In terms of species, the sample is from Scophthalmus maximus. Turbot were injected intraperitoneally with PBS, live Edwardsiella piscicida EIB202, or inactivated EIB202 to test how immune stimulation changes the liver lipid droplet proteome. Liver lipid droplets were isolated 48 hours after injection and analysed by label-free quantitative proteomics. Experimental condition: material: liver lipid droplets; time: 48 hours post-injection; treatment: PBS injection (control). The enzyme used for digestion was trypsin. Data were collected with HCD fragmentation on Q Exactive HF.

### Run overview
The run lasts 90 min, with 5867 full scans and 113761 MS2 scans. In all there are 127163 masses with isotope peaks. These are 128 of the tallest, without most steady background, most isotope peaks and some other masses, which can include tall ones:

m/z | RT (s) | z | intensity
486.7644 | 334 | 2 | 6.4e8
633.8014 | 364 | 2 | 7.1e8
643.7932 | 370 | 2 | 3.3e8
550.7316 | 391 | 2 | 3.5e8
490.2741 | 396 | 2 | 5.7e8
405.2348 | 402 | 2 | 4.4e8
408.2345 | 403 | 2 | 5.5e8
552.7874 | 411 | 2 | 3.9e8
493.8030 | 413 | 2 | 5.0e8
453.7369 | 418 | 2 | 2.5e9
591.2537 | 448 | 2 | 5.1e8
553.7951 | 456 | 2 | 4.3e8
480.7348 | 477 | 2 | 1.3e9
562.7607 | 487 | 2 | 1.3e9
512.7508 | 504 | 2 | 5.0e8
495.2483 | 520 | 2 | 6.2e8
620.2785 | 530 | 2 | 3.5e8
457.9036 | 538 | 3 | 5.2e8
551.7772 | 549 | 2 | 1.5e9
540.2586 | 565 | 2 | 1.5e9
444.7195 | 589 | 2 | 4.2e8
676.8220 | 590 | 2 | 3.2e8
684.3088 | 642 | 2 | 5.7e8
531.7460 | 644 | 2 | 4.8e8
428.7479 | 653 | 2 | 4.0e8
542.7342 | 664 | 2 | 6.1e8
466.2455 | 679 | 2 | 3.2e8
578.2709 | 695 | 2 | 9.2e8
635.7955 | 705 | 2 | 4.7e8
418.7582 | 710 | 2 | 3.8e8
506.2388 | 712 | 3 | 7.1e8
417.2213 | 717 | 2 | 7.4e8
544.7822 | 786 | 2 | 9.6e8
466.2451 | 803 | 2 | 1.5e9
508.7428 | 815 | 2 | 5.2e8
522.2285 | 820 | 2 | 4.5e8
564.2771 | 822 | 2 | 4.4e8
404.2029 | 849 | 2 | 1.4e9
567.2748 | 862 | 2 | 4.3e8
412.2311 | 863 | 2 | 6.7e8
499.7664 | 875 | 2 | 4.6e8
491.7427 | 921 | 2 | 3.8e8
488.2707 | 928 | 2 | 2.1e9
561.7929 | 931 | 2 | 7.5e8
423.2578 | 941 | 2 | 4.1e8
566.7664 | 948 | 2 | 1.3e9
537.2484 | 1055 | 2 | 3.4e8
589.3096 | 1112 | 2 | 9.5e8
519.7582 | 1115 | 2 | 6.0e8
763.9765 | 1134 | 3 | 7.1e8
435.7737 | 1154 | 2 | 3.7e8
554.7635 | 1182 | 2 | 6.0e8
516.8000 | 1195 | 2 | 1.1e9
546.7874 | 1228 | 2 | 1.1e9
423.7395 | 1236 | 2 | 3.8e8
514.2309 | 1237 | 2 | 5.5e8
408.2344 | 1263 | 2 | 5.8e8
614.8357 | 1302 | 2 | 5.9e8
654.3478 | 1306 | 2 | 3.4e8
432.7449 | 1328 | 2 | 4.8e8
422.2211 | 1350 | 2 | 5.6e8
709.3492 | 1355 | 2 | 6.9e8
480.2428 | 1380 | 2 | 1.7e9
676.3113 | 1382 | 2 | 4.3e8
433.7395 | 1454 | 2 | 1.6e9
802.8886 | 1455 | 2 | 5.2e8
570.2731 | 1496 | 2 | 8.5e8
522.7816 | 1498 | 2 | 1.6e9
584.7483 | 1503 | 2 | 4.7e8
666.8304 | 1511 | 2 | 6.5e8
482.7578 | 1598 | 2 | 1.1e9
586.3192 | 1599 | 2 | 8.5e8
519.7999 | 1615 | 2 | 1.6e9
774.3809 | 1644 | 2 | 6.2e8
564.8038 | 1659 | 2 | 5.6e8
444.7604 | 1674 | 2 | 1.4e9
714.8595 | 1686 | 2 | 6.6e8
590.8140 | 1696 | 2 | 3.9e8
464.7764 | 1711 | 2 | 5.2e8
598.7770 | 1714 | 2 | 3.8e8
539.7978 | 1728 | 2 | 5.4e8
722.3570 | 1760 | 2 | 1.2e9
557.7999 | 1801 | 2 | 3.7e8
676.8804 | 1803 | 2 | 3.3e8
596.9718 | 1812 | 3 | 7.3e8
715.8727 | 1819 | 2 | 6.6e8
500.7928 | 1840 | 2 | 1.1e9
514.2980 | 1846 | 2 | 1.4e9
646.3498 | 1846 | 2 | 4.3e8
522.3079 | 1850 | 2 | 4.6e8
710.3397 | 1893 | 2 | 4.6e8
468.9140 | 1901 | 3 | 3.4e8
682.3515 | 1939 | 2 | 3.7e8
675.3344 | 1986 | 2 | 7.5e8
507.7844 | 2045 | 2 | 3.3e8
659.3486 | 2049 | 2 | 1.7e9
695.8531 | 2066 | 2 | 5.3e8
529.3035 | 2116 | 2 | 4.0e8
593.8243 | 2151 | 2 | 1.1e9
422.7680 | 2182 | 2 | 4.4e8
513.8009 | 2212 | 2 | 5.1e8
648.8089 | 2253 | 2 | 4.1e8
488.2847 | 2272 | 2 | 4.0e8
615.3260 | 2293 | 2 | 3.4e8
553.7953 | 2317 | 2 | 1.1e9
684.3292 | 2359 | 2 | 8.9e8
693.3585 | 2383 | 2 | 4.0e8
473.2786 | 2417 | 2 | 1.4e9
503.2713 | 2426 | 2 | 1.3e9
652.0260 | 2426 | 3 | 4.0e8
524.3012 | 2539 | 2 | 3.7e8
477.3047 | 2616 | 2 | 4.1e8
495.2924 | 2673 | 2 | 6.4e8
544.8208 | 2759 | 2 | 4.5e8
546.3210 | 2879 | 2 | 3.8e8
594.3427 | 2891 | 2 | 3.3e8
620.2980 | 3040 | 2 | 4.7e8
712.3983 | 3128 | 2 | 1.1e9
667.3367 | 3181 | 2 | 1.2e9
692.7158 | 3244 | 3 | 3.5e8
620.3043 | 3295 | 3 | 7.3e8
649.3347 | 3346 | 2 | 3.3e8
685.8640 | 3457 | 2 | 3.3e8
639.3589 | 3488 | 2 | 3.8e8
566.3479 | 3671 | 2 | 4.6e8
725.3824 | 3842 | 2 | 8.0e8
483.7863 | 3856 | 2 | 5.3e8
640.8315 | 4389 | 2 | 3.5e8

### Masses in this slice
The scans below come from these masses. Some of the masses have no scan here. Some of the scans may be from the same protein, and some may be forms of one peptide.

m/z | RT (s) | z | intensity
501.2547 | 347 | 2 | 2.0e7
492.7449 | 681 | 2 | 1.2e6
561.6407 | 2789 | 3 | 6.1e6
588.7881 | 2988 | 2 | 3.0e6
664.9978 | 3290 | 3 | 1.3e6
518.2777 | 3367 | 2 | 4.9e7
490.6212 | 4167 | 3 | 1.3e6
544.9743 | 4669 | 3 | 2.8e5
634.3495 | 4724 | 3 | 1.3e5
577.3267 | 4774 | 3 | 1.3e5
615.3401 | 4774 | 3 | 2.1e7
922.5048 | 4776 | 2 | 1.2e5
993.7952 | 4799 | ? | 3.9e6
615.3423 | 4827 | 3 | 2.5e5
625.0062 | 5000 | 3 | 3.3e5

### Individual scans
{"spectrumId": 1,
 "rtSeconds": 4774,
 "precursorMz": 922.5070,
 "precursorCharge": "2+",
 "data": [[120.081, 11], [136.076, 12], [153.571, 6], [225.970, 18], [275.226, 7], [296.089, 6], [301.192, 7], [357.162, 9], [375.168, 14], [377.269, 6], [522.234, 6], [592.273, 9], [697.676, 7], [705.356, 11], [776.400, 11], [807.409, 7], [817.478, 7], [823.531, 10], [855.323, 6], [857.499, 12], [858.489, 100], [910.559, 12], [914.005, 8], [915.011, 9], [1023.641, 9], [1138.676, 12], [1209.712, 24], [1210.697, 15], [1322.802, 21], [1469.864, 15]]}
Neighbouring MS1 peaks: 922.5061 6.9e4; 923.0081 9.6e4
Plausible peptides:
1) NPYFLADLSHAITLLR | 0.90
Identified fragments:
ion	m/z
imm(F)	120.08
imm(Y)	136.08
b3-H2O	357.16
b3	375.17
b4	522.23
y7	823.53
y8	910.56
precursor-NH3(2+)	914.01
y9	1023.64
y10	1138.68
y11	1209.71
y12	1322.80
y13	1469.86

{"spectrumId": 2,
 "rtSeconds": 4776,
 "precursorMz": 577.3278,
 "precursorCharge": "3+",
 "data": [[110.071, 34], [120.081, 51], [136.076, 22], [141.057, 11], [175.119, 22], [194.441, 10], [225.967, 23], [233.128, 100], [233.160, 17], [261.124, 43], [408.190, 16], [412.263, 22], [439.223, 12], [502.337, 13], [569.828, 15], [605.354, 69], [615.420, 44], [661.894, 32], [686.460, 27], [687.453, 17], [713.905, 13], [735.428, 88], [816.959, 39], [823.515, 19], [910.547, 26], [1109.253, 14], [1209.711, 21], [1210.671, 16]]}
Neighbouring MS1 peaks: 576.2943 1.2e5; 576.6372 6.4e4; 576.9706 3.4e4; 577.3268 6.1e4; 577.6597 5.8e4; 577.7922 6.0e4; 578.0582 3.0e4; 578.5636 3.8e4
Compared with scan 1, the neutral mass is about 114.04 Da lighter. The two peak together, so the shorter may have broken off the longer in the ion source. Recurring here: scan 1's y7, y8 and y11. Shifted by that mass: that scan's b3 to 261.12 (b2 here), b4 to 408.19 (b3 here).
Plausible peptides:
1) PYFLADLSHAITLLR | 0.99
Identified fragments:
ion	m/z
imm(H)	110.07
imm(F)	120.08
imm(Y)	136.08
y1	175.12
a2	233.13
b2	261.12
b3	408.19
y7(2+)	412.26
y4	502.34
y10(2+)	569.83
y11(2+)	605.35
y5	615.42
y12(2+)	661.89
y6	686.46
y13(2+)	735.43
y14(2+)	816.96
y7	823.52
y8	910.55
y11	1209.71

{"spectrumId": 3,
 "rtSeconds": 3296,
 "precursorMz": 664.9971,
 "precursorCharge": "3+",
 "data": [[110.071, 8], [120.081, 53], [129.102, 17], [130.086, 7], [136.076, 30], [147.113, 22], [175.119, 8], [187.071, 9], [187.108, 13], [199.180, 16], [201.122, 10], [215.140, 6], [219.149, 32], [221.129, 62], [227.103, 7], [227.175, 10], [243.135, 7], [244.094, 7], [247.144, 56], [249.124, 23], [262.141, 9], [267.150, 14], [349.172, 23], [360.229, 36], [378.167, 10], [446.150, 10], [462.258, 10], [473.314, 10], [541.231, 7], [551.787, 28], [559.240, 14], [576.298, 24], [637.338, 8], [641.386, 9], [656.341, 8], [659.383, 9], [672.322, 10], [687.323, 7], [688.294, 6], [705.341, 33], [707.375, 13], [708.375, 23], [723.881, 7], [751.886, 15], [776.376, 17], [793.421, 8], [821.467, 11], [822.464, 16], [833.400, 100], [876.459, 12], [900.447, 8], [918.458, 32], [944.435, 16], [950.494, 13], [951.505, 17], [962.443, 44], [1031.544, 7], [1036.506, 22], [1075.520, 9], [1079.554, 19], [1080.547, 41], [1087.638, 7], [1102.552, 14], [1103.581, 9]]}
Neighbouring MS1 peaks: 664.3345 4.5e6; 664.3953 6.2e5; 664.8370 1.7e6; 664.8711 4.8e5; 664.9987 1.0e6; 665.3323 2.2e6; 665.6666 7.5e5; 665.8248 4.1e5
Plausible peptides:
1) VFILGEGSDLEGAENLSDK | 0.99
Identified fragments:
ion	m/z
imm(F)	120.08
y1-H2O	129.10
y1-NH3	130.09
y1	147.11
int GE	187.07
int IL-CO	199.18
int LS	201.12
int LE-CO	215.14
a2	219.15
int IL	227.18
int LE	243.14
int EN	244.09
b2	247.14
y2	262.14
y3	349.17
b3	360.23
y4	462.26
b4	473.31
y5	576.30
b6	659.38
y6	705.34
y7	776.38
y8	833.40
b9-H2O	900.45
b9	918.46
y9-H2O	944.44
y9	962.44
b10	1031.54
y10	1075.52

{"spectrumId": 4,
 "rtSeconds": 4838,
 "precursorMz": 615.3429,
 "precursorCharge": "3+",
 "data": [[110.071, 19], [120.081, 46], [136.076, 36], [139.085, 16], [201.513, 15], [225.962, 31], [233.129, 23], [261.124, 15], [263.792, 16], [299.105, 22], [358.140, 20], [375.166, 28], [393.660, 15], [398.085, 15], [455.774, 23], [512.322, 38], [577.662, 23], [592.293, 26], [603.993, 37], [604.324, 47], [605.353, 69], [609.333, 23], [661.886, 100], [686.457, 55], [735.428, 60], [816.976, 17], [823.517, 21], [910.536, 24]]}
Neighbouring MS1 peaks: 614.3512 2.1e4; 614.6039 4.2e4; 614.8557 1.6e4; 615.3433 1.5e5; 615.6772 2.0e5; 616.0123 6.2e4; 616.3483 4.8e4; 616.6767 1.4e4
Against scan 2, the neutral mass is about 114.05 Da heavier. Recurring here: that scan's y6, y7, y8, y11(2+), y12(2+) and y13(2+). Shifted by that mass: that scan's b2 to 375.17 (b3 here).
Plausible peptides:
1) NPYFLADLSHAITLLR | 0.90
Identified fragments:
ion	m/z
imm(H)	110.07
imm(F)	120.08
imm(Y)	136.08
int PY-CO	233.13
int PY	261.12
b3-NH3	358.14
b3	375.17
y8(2+)	455.77
y9(2+)	512.32
y11(2+)	605.35
precursor-H2O(3+)	609.33
y12(2+)	661.89
y6	686.46
y13(2+)	735.43
y7	823.52
y8	910.54

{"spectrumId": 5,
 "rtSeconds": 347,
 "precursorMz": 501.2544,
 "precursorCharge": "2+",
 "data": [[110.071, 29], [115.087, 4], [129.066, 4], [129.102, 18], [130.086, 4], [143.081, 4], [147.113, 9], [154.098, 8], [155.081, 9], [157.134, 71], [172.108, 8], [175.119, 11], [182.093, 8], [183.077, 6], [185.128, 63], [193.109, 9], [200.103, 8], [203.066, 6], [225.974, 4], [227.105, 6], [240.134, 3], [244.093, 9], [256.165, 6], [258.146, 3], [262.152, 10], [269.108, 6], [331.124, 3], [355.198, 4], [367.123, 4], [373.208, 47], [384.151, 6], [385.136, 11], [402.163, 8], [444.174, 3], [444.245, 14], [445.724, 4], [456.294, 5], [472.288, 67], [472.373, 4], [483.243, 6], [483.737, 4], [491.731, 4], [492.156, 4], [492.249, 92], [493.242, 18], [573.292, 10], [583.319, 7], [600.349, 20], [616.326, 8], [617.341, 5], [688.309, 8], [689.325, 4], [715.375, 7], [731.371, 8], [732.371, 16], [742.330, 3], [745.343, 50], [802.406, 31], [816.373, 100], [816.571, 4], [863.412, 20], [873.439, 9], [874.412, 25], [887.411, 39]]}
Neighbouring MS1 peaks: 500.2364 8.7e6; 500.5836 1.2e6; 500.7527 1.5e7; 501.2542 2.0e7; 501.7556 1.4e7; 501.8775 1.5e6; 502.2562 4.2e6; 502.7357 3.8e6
Plausible peptides:
1) QASDQPLSR | 0.99
Identified fragments:
ion	m/z
a2	172.11
y1	175.12
b2-H2O	182.09
b2-NH3	183.08
b2	200.10
y2	262.15
int SDQ	331.12
b4-H2O	384.15
b4-NH3	385.14
b4	402.16
y4	472.29
precursor-H2O(2+)	492.25
y5-NH3	583.32
y5	600.35
y6	715.38
y7	802.41
y8	873.44

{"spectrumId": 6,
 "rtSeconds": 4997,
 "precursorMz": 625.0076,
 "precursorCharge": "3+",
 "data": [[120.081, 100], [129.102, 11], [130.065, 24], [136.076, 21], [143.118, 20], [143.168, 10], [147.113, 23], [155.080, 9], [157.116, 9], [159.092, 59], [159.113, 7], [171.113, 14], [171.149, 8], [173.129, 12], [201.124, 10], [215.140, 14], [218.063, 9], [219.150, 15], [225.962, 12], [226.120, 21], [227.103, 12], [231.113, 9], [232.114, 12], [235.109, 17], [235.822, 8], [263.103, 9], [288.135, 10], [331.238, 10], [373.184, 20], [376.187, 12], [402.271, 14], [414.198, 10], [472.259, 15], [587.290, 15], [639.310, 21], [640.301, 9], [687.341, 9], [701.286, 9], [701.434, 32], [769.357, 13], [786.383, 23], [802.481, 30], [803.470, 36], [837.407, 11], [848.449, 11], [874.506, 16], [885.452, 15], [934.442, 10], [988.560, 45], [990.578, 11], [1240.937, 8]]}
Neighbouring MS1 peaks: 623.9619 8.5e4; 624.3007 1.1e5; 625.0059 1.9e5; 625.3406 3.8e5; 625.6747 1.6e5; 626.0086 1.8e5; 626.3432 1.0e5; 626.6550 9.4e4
Plausible peptides:
1) VANEPQFVWTWLALAK | 0.99
Identified fragments:
ion	m/z
imm(F)	120.08
y1-H2O	129.10
a2	143.12
y1	147.11
imm(W)	159.09
b2	171.11
y2-NH3	201.12
int PQ	226.12
int EP	227.10
int WT	288.14
y3	331.24
y4	402.27
b4	414.20
b6	639.31
y6	701.43
b7-NH3	769.36
b7	786.38
y7	802.48
b8	885.45
y8	988.56

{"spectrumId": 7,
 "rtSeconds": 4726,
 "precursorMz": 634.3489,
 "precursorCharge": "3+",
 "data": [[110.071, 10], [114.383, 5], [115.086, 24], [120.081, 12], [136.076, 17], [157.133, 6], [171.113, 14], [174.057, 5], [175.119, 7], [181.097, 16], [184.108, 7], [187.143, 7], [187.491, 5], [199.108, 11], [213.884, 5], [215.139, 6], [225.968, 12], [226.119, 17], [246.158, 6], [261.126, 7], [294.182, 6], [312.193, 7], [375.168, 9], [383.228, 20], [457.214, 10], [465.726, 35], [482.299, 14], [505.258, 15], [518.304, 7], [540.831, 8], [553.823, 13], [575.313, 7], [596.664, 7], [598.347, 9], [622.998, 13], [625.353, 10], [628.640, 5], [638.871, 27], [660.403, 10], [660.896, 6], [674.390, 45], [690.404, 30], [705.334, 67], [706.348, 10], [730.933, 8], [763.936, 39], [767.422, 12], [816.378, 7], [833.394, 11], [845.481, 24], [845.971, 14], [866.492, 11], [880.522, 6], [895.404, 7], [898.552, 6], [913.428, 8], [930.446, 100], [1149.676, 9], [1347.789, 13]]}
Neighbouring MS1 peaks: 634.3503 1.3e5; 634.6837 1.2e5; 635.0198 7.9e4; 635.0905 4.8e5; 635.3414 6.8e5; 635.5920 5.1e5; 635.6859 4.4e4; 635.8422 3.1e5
Plausible peptides:
1) NPYFLADLSH(cam)AITLLR | 0.35
Identified fragments:
ion	m/z
imm(H)	110.07
imm(F)	120.08
imm(Y)	136.08
y1	175.12
a2	184.11
b3	375.17
y9(2+)	540.83
y10(2+)	598.35
y11-NH3(2+)	625.35
y12(2+)	690.40
b6	706.35
y13(2+)	763.94
y14(2+)	845.48
y7	880.52

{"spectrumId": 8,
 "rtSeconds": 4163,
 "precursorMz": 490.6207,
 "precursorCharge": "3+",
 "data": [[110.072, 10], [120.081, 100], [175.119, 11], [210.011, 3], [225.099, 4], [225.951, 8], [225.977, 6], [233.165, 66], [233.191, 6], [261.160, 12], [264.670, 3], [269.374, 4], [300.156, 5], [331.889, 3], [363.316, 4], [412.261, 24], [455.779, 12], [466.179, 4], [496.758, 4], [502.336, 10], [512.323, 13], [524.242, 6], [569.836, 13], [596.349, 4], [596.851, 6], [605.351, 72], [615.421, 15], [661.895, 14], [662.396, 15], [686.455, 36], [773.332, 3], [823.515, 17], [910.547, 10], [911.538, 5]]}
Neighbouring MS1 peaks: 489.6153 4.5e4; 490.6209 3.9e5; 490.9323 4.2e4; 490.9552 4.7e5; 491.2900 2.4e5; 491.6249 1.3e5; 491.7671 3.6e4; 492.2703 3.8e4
Compared with scan 2, this peptide measures about 260.12 Da lighter. Recurring here: that scan's y5, y6, y7, y7(2+), y8, y10(2+), y11(2+) and y12(2+).
Plausible peptides:
1) FLADLSHAITLLR | 0.99
Identified fragments:
ion	m/z
imm(H)	110.07
imm(F)	120.08
y1	175.12
int SH	225.10
a2	233.17
b2	261.16
int LAD	300.16
y7(2+)	412.26
y8(2+)	455.78
y4	502.34
y9(2+)	512.32
y10(2+)	569.84
y11-H2O(2+)	596.35
y11-H2O(2+) M+1	596.85
y11(2+)	605.35
y5	615.42
y12(2+)	661.90
y12(2+) M+1	662.40
y6	686.46
y7	823.52
y8	910.55

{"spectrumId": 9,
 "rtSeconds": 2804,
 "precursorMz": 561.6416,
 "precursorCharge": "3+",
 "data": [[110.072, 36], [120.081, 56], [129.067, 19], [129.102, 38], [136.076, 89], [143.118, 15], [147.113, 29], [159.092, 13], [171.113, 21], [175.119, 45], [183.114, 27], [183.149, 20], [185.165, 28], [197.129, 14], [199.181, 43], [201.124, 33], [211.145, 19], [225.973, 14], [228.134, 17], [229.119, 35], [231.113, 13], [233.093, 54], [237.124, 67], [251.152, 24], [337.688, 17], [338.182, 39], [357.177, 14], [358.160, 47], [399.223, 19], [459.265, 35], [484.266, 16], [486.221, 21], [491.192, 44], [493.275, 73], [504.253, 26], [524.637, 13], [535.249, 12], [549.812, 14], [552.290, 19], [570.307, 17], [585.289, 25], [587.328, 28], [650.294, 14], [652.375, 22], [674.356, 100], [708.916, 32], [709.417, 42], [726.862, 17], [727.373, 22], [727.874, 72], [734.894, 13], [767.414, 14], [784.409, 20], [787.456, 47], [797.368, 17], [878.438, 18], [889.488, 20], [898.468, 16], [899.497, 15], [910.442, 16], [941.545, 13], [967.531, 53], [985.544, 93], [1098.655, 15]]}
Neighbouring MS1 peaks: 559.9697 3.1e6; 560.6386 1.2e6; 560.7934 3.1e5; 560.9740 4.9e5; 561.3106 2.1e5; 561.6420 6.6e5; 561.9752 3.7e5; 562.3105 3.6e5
Plausible peptides:
1) GAVEEVLPTLSQQGVR | 0.99
Identified fragments:
ion	m/z
b2	129.07
y1	175.12
b3	228.13
y6(2+)	337.69
b4	357.18
int VEE	358.16
int PTLS	399.22
y4	459.27
y9-H2O(2+)	484.27
b5	486.22
y9(2+)	493.28
y10(2+)	549.81
y5-NH3	570.31
b6	585.29
y5	587.33
y6	674.36
y9-H2O	967.53
y9	985.54

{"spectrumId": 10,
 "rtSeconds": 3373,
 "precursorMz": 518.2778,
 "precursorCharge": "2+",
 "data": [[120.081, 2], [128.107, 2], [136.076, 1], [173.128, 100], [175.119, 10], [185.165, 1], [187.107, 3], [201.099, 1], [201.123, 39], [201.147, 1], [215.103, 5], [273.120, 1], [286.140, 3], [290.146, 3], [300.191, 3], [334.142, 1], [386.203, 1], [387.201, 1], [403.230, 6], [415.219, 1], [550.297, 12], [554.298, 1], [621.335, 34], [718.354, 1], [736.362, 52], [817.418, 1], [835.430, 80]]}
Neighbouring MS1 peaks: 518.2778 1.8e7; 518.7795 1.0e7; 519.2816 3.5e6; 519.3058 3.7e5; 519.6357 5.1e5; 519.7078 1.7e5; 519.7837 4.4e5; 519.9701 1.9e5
Plausible peptides:
1) SIVDAFLDR | 0.99
Identified fragments:
ion	m/z
imm(F)	120.08
a2	173.13
y1	175.12
int VD-CO	187.11
b2	201.12
int VD	215.10
y2-NH3	273.12
int VDA	286.14
y2	290.15
b3	300.19
int DAF	334.14
y3-NH3	386.20
y3	403.23
b4	415.22
y4	550.30
y5	621.34
y6-H2O	718.35
y6	736.36
y7-H2O	817.42
y7	835.43

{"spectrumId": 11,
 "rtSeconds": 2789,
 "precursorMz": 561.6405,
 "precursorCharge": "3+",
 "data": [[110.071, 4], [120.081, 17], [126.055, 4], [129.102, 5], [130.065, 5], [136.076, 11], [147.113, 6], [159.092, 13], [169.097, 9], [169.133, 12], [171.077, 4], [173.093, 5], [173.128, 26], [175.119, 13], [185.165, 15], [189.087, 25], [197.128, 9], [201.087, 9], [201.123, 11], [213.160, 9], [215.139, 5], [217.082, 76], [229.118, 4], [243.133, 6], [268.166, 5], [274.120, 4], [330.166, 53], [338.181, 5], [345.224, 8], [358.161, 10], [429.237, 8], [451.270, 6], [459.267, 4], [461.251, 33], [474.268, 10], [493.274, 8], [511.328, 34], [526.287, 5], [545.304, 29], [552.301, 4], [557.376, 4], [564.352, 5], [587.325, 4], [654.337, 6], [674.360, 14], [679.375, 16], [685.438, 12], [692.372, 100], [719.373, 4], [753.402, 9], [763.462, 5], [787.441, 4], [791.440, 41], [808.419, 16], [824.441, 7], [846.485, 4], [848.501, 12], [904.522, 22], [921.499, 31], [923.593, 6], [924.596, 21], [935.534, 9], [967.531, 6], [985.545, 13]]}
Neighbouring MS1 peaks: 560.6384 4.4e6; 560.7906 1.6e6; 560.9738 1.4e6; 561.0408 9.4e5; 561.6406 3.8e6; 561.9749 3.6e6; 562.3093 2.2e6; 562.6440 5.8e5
Same precursor as scan 9 and at about the same time. Shared peaks include scan 9's y1, y4, y5, y6, y9 and y9(2+).
Plausible peptides:
1) GAVEEVLPTLSQQGVR | 0.90
Identified fragments:
ion	m/z
y1	175.12
y4	459.27
y9(2+)	493.27
y5	587.33
y6	674.36
y7	787.44
y9-H2O	967.53
y9	985.55
Probable second peptide in the scan: WSYGAGIVLR, charge 2, m/z 561.31; its peaks: b2 274.12, y5 557.38, y7 685.44, y8 848.50, y9 935.53

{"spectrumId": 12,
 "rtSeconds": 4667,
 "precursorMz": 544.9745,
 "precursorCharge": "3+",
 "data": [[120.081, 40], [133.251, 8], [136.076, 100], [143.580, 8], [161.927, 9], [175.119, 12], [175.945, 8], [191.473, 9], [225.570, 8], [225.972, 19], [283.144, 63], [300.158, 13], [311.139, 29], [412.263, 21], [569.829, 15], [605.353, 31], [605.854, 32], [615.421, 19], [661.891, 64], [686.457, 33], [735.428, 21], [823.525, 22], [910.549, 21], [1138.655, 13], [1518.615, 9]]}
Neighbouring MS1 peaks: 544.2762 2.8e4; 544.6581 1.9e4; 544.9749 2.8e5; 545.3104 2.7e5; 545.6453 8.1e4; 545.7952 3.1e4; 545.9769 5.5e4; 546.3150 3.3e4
Against scan 2, this peptide measures about 97.06 Da lighter. Recurring here: scan 2's y6, y7, y7(2+), y8, y10(2+), y11(2+), y12(2+) and y13(2+).
Plausible peptides:
1) YFLADLSHAITLLR | 0.99
Identified fragments:
ion	m/z
imm(F)	120.08
imm(Y)	136.08
y1	175.12
a2	283.14
int LAD	300.16
b2	311.14
y7(2+)	412.26
y10(2+)	569.83
y11(2+)	605.35
y11(2+) M+1	605.85
y5	615.42
y12(2+)	661.89
y6	686.46
y13(2+)	735.43
y7	823.53
y8	910.55
y10	1138.66

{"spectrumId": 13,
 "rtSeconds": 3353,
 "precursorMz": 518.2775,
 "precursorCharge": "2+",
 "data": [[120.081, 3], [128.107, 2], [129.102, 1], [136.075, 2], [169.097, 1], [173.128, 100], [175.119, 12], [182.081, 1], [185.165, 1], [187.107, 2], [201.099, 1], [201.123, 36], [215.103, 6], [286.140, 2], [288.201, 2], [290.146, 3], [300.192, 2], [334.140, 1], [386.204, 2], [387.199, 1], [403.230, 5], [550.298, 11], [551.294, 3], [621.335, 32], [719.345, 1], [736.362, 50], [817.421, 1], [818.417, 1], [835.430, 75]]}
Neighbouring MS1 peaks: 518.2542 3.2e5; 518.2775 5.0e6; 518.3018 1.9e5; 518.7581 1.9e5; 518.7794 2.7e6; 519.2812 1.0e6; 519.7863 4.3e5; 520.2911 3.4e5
The same precursor as scan 10 and at about the same time. Shared peaks include scan 10's b3, y1, y2, y3, y4, y5, y6 and y7.
Plausible peptides:
1) SIVDAFLDR | 0.99
Identified fragments:
ion	m/z
imm(F)	120.08
a2	173.13
y1	175.12
int VD-CO	187.11
b2	201.12
int VD	215.10
int VDA	286.14
y2	290.15
b3	300.19
int DAF	334.14
y3-NH3	386.20
y3	403.23
y4	550.30
y5	621.34
y6	736.36
y7-H2O	817.42
y7	835.43

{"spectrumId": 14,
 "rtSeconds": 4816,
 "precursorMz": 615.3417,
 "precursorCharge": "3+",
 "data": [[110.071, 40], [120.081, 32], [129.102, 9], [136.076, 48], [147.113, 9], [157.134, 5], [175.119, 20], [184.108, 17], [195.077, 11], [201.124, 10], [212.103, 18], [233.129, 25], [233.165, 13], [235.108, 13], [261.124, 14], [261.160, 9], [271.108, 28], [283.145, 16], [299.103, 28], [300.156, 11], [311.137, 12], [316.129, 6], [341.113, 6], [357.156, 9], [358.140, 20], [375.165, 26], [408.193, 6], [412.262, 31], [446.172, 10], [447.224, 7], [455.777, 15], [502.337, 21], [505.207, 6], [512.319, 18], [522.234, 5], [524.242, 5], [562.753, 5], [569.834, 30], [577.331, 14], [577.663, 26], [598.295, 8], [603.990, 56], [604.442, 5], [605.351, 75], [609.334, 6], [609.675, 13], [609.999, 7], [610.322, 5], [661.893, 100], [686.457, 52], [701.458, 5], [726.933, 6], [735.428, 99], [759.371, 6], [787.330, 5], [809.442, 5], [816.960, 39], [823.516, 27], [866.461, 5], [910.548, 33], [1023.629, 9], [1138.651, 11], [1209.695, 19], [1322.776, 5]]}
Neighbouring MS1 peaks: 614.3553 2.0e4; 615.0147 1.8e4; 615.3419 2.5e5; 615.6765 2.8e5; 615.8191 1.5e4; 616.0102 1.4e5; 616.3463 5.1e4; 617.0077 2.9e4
The same precursor as scan 4 and at about the same time. Recurring here: that scan's y6, y7, y8, y8(2+), y9(2+), y11(2+), y12(2+) and y13(2+).
Plausible peptides:
1) NPYFLADLSHAITLLR | 0.99
Identified fragments:
ion	m/z
imm(H)	110.07
imm(F)	120.08
imm(Y)	136.08
y1	175.12
a2	184.11
b2-NH3	195.08
int LS	201.12
b2	212.10
int PY-CO	233.13
int FL-CO	233.17
int PY	261.12
int FL	261.16
int YF-CO	283.15
int LAD	300.16
int YF	311.14
b3-H2O	357.16
b3-NH3	358.14
b3	375.17
int PYF	408.19
y7(2+)	412.26
int FLAD	447.22
y8(2+)	455.78
y4	502.34
b4-NH3	505.21
y9(2+)	512.32
b4	522.23
y10(2+)	569.83
y11(2+)	605.35
precursor-H2O(3+)	609.33
y12(2+)	661.89
y6	686.46
y13(2+)	735.43
y14(2+)	816.96
y7	823.52
y8	910.55
y9	1023.63
y10	1138.65
y11	1209.70
y12	1322.78

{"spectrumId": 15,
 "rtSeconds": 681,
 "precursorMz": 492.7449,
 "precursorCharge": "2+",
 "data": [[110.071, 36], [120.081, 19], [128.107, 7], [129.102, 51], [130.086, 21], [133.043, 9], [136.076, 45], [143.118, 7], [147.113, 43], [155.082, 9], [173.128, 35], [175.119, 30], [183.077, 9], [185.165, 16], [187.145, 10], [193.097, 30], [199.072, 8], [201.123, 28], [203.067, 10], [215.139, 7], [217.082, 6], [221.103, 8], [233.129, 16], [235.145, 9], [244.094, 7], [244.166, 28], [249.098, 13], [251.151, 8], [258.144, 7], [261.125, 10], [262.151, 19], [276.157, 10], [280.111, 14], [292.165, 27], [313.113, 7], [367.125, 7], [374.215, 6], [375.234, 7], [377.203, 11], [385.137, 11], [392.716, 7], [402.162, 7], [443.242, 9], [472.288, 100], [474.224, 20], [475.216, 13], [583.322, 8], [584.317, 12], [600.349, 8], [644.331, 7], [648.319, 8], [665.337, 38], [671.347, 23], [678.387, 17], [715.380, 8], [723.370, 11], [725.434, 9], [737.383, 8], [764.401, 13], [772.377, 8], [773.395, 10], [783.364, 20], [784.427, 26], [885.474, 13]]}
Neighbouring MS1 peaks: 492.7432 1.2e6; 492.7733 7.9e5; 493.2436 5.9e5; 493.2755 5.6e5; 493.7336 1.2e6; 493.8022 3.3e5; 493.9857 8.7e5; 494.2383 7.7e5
Compared with scan 5, this peptide measures about 17.02 Da lighter. Recurring here: that scan's y1, y2, y4, y5 and y6. Shifted by that mass: scan 5's b4 to 385.14.
Plausible peptides:
1) (pyro)-QASDQPLSR | 0.90
Identified fragments:
ion	m/z
a2	155.08
y1	175.12
b2	183.08
y2	262.15
y5-NH3(2+)	292.17
b4-H2O	367.13
y3	375.23
b4	385.14
int ASDQ	402.16
y4	472.29
y5-NH3	583.32
y5	600.35
y6	715.38

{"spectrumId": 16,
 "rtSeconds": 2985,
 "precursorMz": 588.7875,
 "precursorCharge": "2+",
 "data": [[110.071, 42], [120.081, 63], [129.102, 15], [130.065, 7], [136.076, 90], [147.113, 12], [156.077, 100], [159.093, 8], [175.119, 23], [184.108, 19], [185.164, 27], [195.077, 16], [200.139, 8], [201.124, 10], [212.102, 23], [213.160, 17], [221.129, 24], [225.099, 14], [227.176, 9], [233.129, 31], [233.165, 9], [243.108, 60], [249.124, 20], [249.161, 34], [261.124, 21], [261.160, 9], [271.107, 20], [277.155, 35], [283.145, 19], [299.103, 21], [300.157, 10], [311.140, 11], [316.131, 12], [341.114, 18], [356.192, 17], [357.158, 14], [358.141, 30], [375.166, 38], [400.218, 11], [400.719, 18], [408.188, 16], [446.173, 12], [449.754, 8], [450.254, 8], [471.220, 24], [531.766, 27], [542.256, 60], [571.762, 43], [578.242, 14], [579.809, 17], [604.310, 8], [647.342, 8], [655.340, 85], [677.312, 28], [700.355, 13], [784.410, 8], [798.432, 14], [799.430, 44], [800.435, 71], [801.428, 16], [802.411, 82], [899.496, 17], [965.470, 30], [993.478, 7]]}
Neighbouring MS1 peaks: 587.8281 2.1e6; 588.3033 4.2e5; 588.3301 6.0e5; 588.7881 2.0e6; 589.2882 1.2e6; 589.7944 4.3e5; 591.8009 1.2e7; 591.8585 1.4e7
Against scan 14, this peptide measures about 667.44 Da lighter. Recurring here: that scan's b2 and b3. Moved by the same mass: that scan's y7 to 156.08 (y1 here), y8 to 243.11 (y2 here), y9 to 356.19 (y3 here), y10 to 471.22 (y4 here), y11 to 542.26 (y5 here).
Plausible peptides:
1) NPYFLADLSH | 0.99
Identified fragments:
ion	m/z
imm(H)	110.07
imm(F)	120.08
imm(Y)	136.08
y1	156.08
a2	184.11
b2-NH3	195.08
int LS	201.12
b2	212.10
y2-H2O	225.10
int PY-CO	233.13
int FL-CO	233.17
y2	243.11
int PY	261.12
int FL	261.16
int YF-CO	283.15
int LAD	300.16
int YF	311.14
y3	356.19
b3-H2O	357.16
b3-NH3	358.14
b3	375.17
y4	471.22
y9(2+)	531.77
y5	542.26
y6	655.34
y7	802.41
y8	965.47

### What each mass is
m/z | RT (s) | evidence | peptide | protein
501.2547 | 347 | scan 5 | QASDQPLSR | long-chain-fatty-acid--CoA ligase (A0A8D3AT93)
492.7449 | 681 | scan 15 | (pyro)-QASDQPLSR | long-chain-fatty-acid--CoA ligase (A0A8D3AT93)
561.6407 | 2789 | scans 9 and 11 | GAVEEVLPTLSQQGVR | long-chain-fatty-acid--CoA ligase (A0A8D3AT93)
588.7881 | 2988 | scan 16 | NPYFLADLSH | long-chain-fatty-acid--CoA ligase (A0A8D3AT93)
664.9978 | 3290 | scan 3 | VFILGEGSDLEGAENLSDK | long-chain-fatty-acid--CoA ligase (A0A8D3AT93)
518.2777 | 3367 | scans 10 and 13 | SIVDAFLDR | long-chain-fatty-acid--CoA ligase (A0A8D3AT93)
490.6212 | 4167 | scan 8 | FLADLSHAITLLR | long-chain-fatty-acid--CoA ligase (A0A8D3AT93)
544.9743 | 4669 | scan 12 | YFLADLSHAITLLR | long-chain-fatty-acid--CoA ligase (A0A8D3AT93)
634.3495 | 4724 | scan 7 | NPYFLADLSH(cam)AITLLR (only a guess) | long-chain-fatty-acid--CoA ligase (A0A8D3AT93), if the peptide is right
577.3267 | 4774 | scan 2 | PYFLADLSHAITLLR | long-chain-fatty-acid--CoA ligase (A0A8D3AT93)
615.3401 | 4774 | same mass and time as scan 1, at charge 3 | NPYFLADLSHAITLLR | long-chain-fatty-acid--CoA ligase (A0A8D3AT93)
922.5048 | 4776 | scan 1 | NPYFLADLSHAITLLR | long-chain-fatty-acid--CoA ligase (A0A8D3AT93)
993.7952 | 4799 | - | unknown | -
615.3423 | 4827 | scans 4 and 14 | NPYFLADLSHAITLLR | long-chain-fatty-acid--CoA ligase (A0A8D3AT93)
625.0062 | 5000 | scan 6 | VANEPQFVWTWLALAK | long-chain-fatty-acid--CoA ligase (A0A8D3AT93)

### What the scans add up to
- Scans 1, 2, 3, 4, 5, 6, 8, 9, 10, 11, 12, 13, 14, 15 and 16: 10 peptides of long-chain-fatty-acid--CoA ligase (LOC118302352, A0A8D3AT93). These scans cover residues 24-39, 55-63, 112-127, 164-198 and 201-209 of its 623 residues. Scan 7 may belong here too.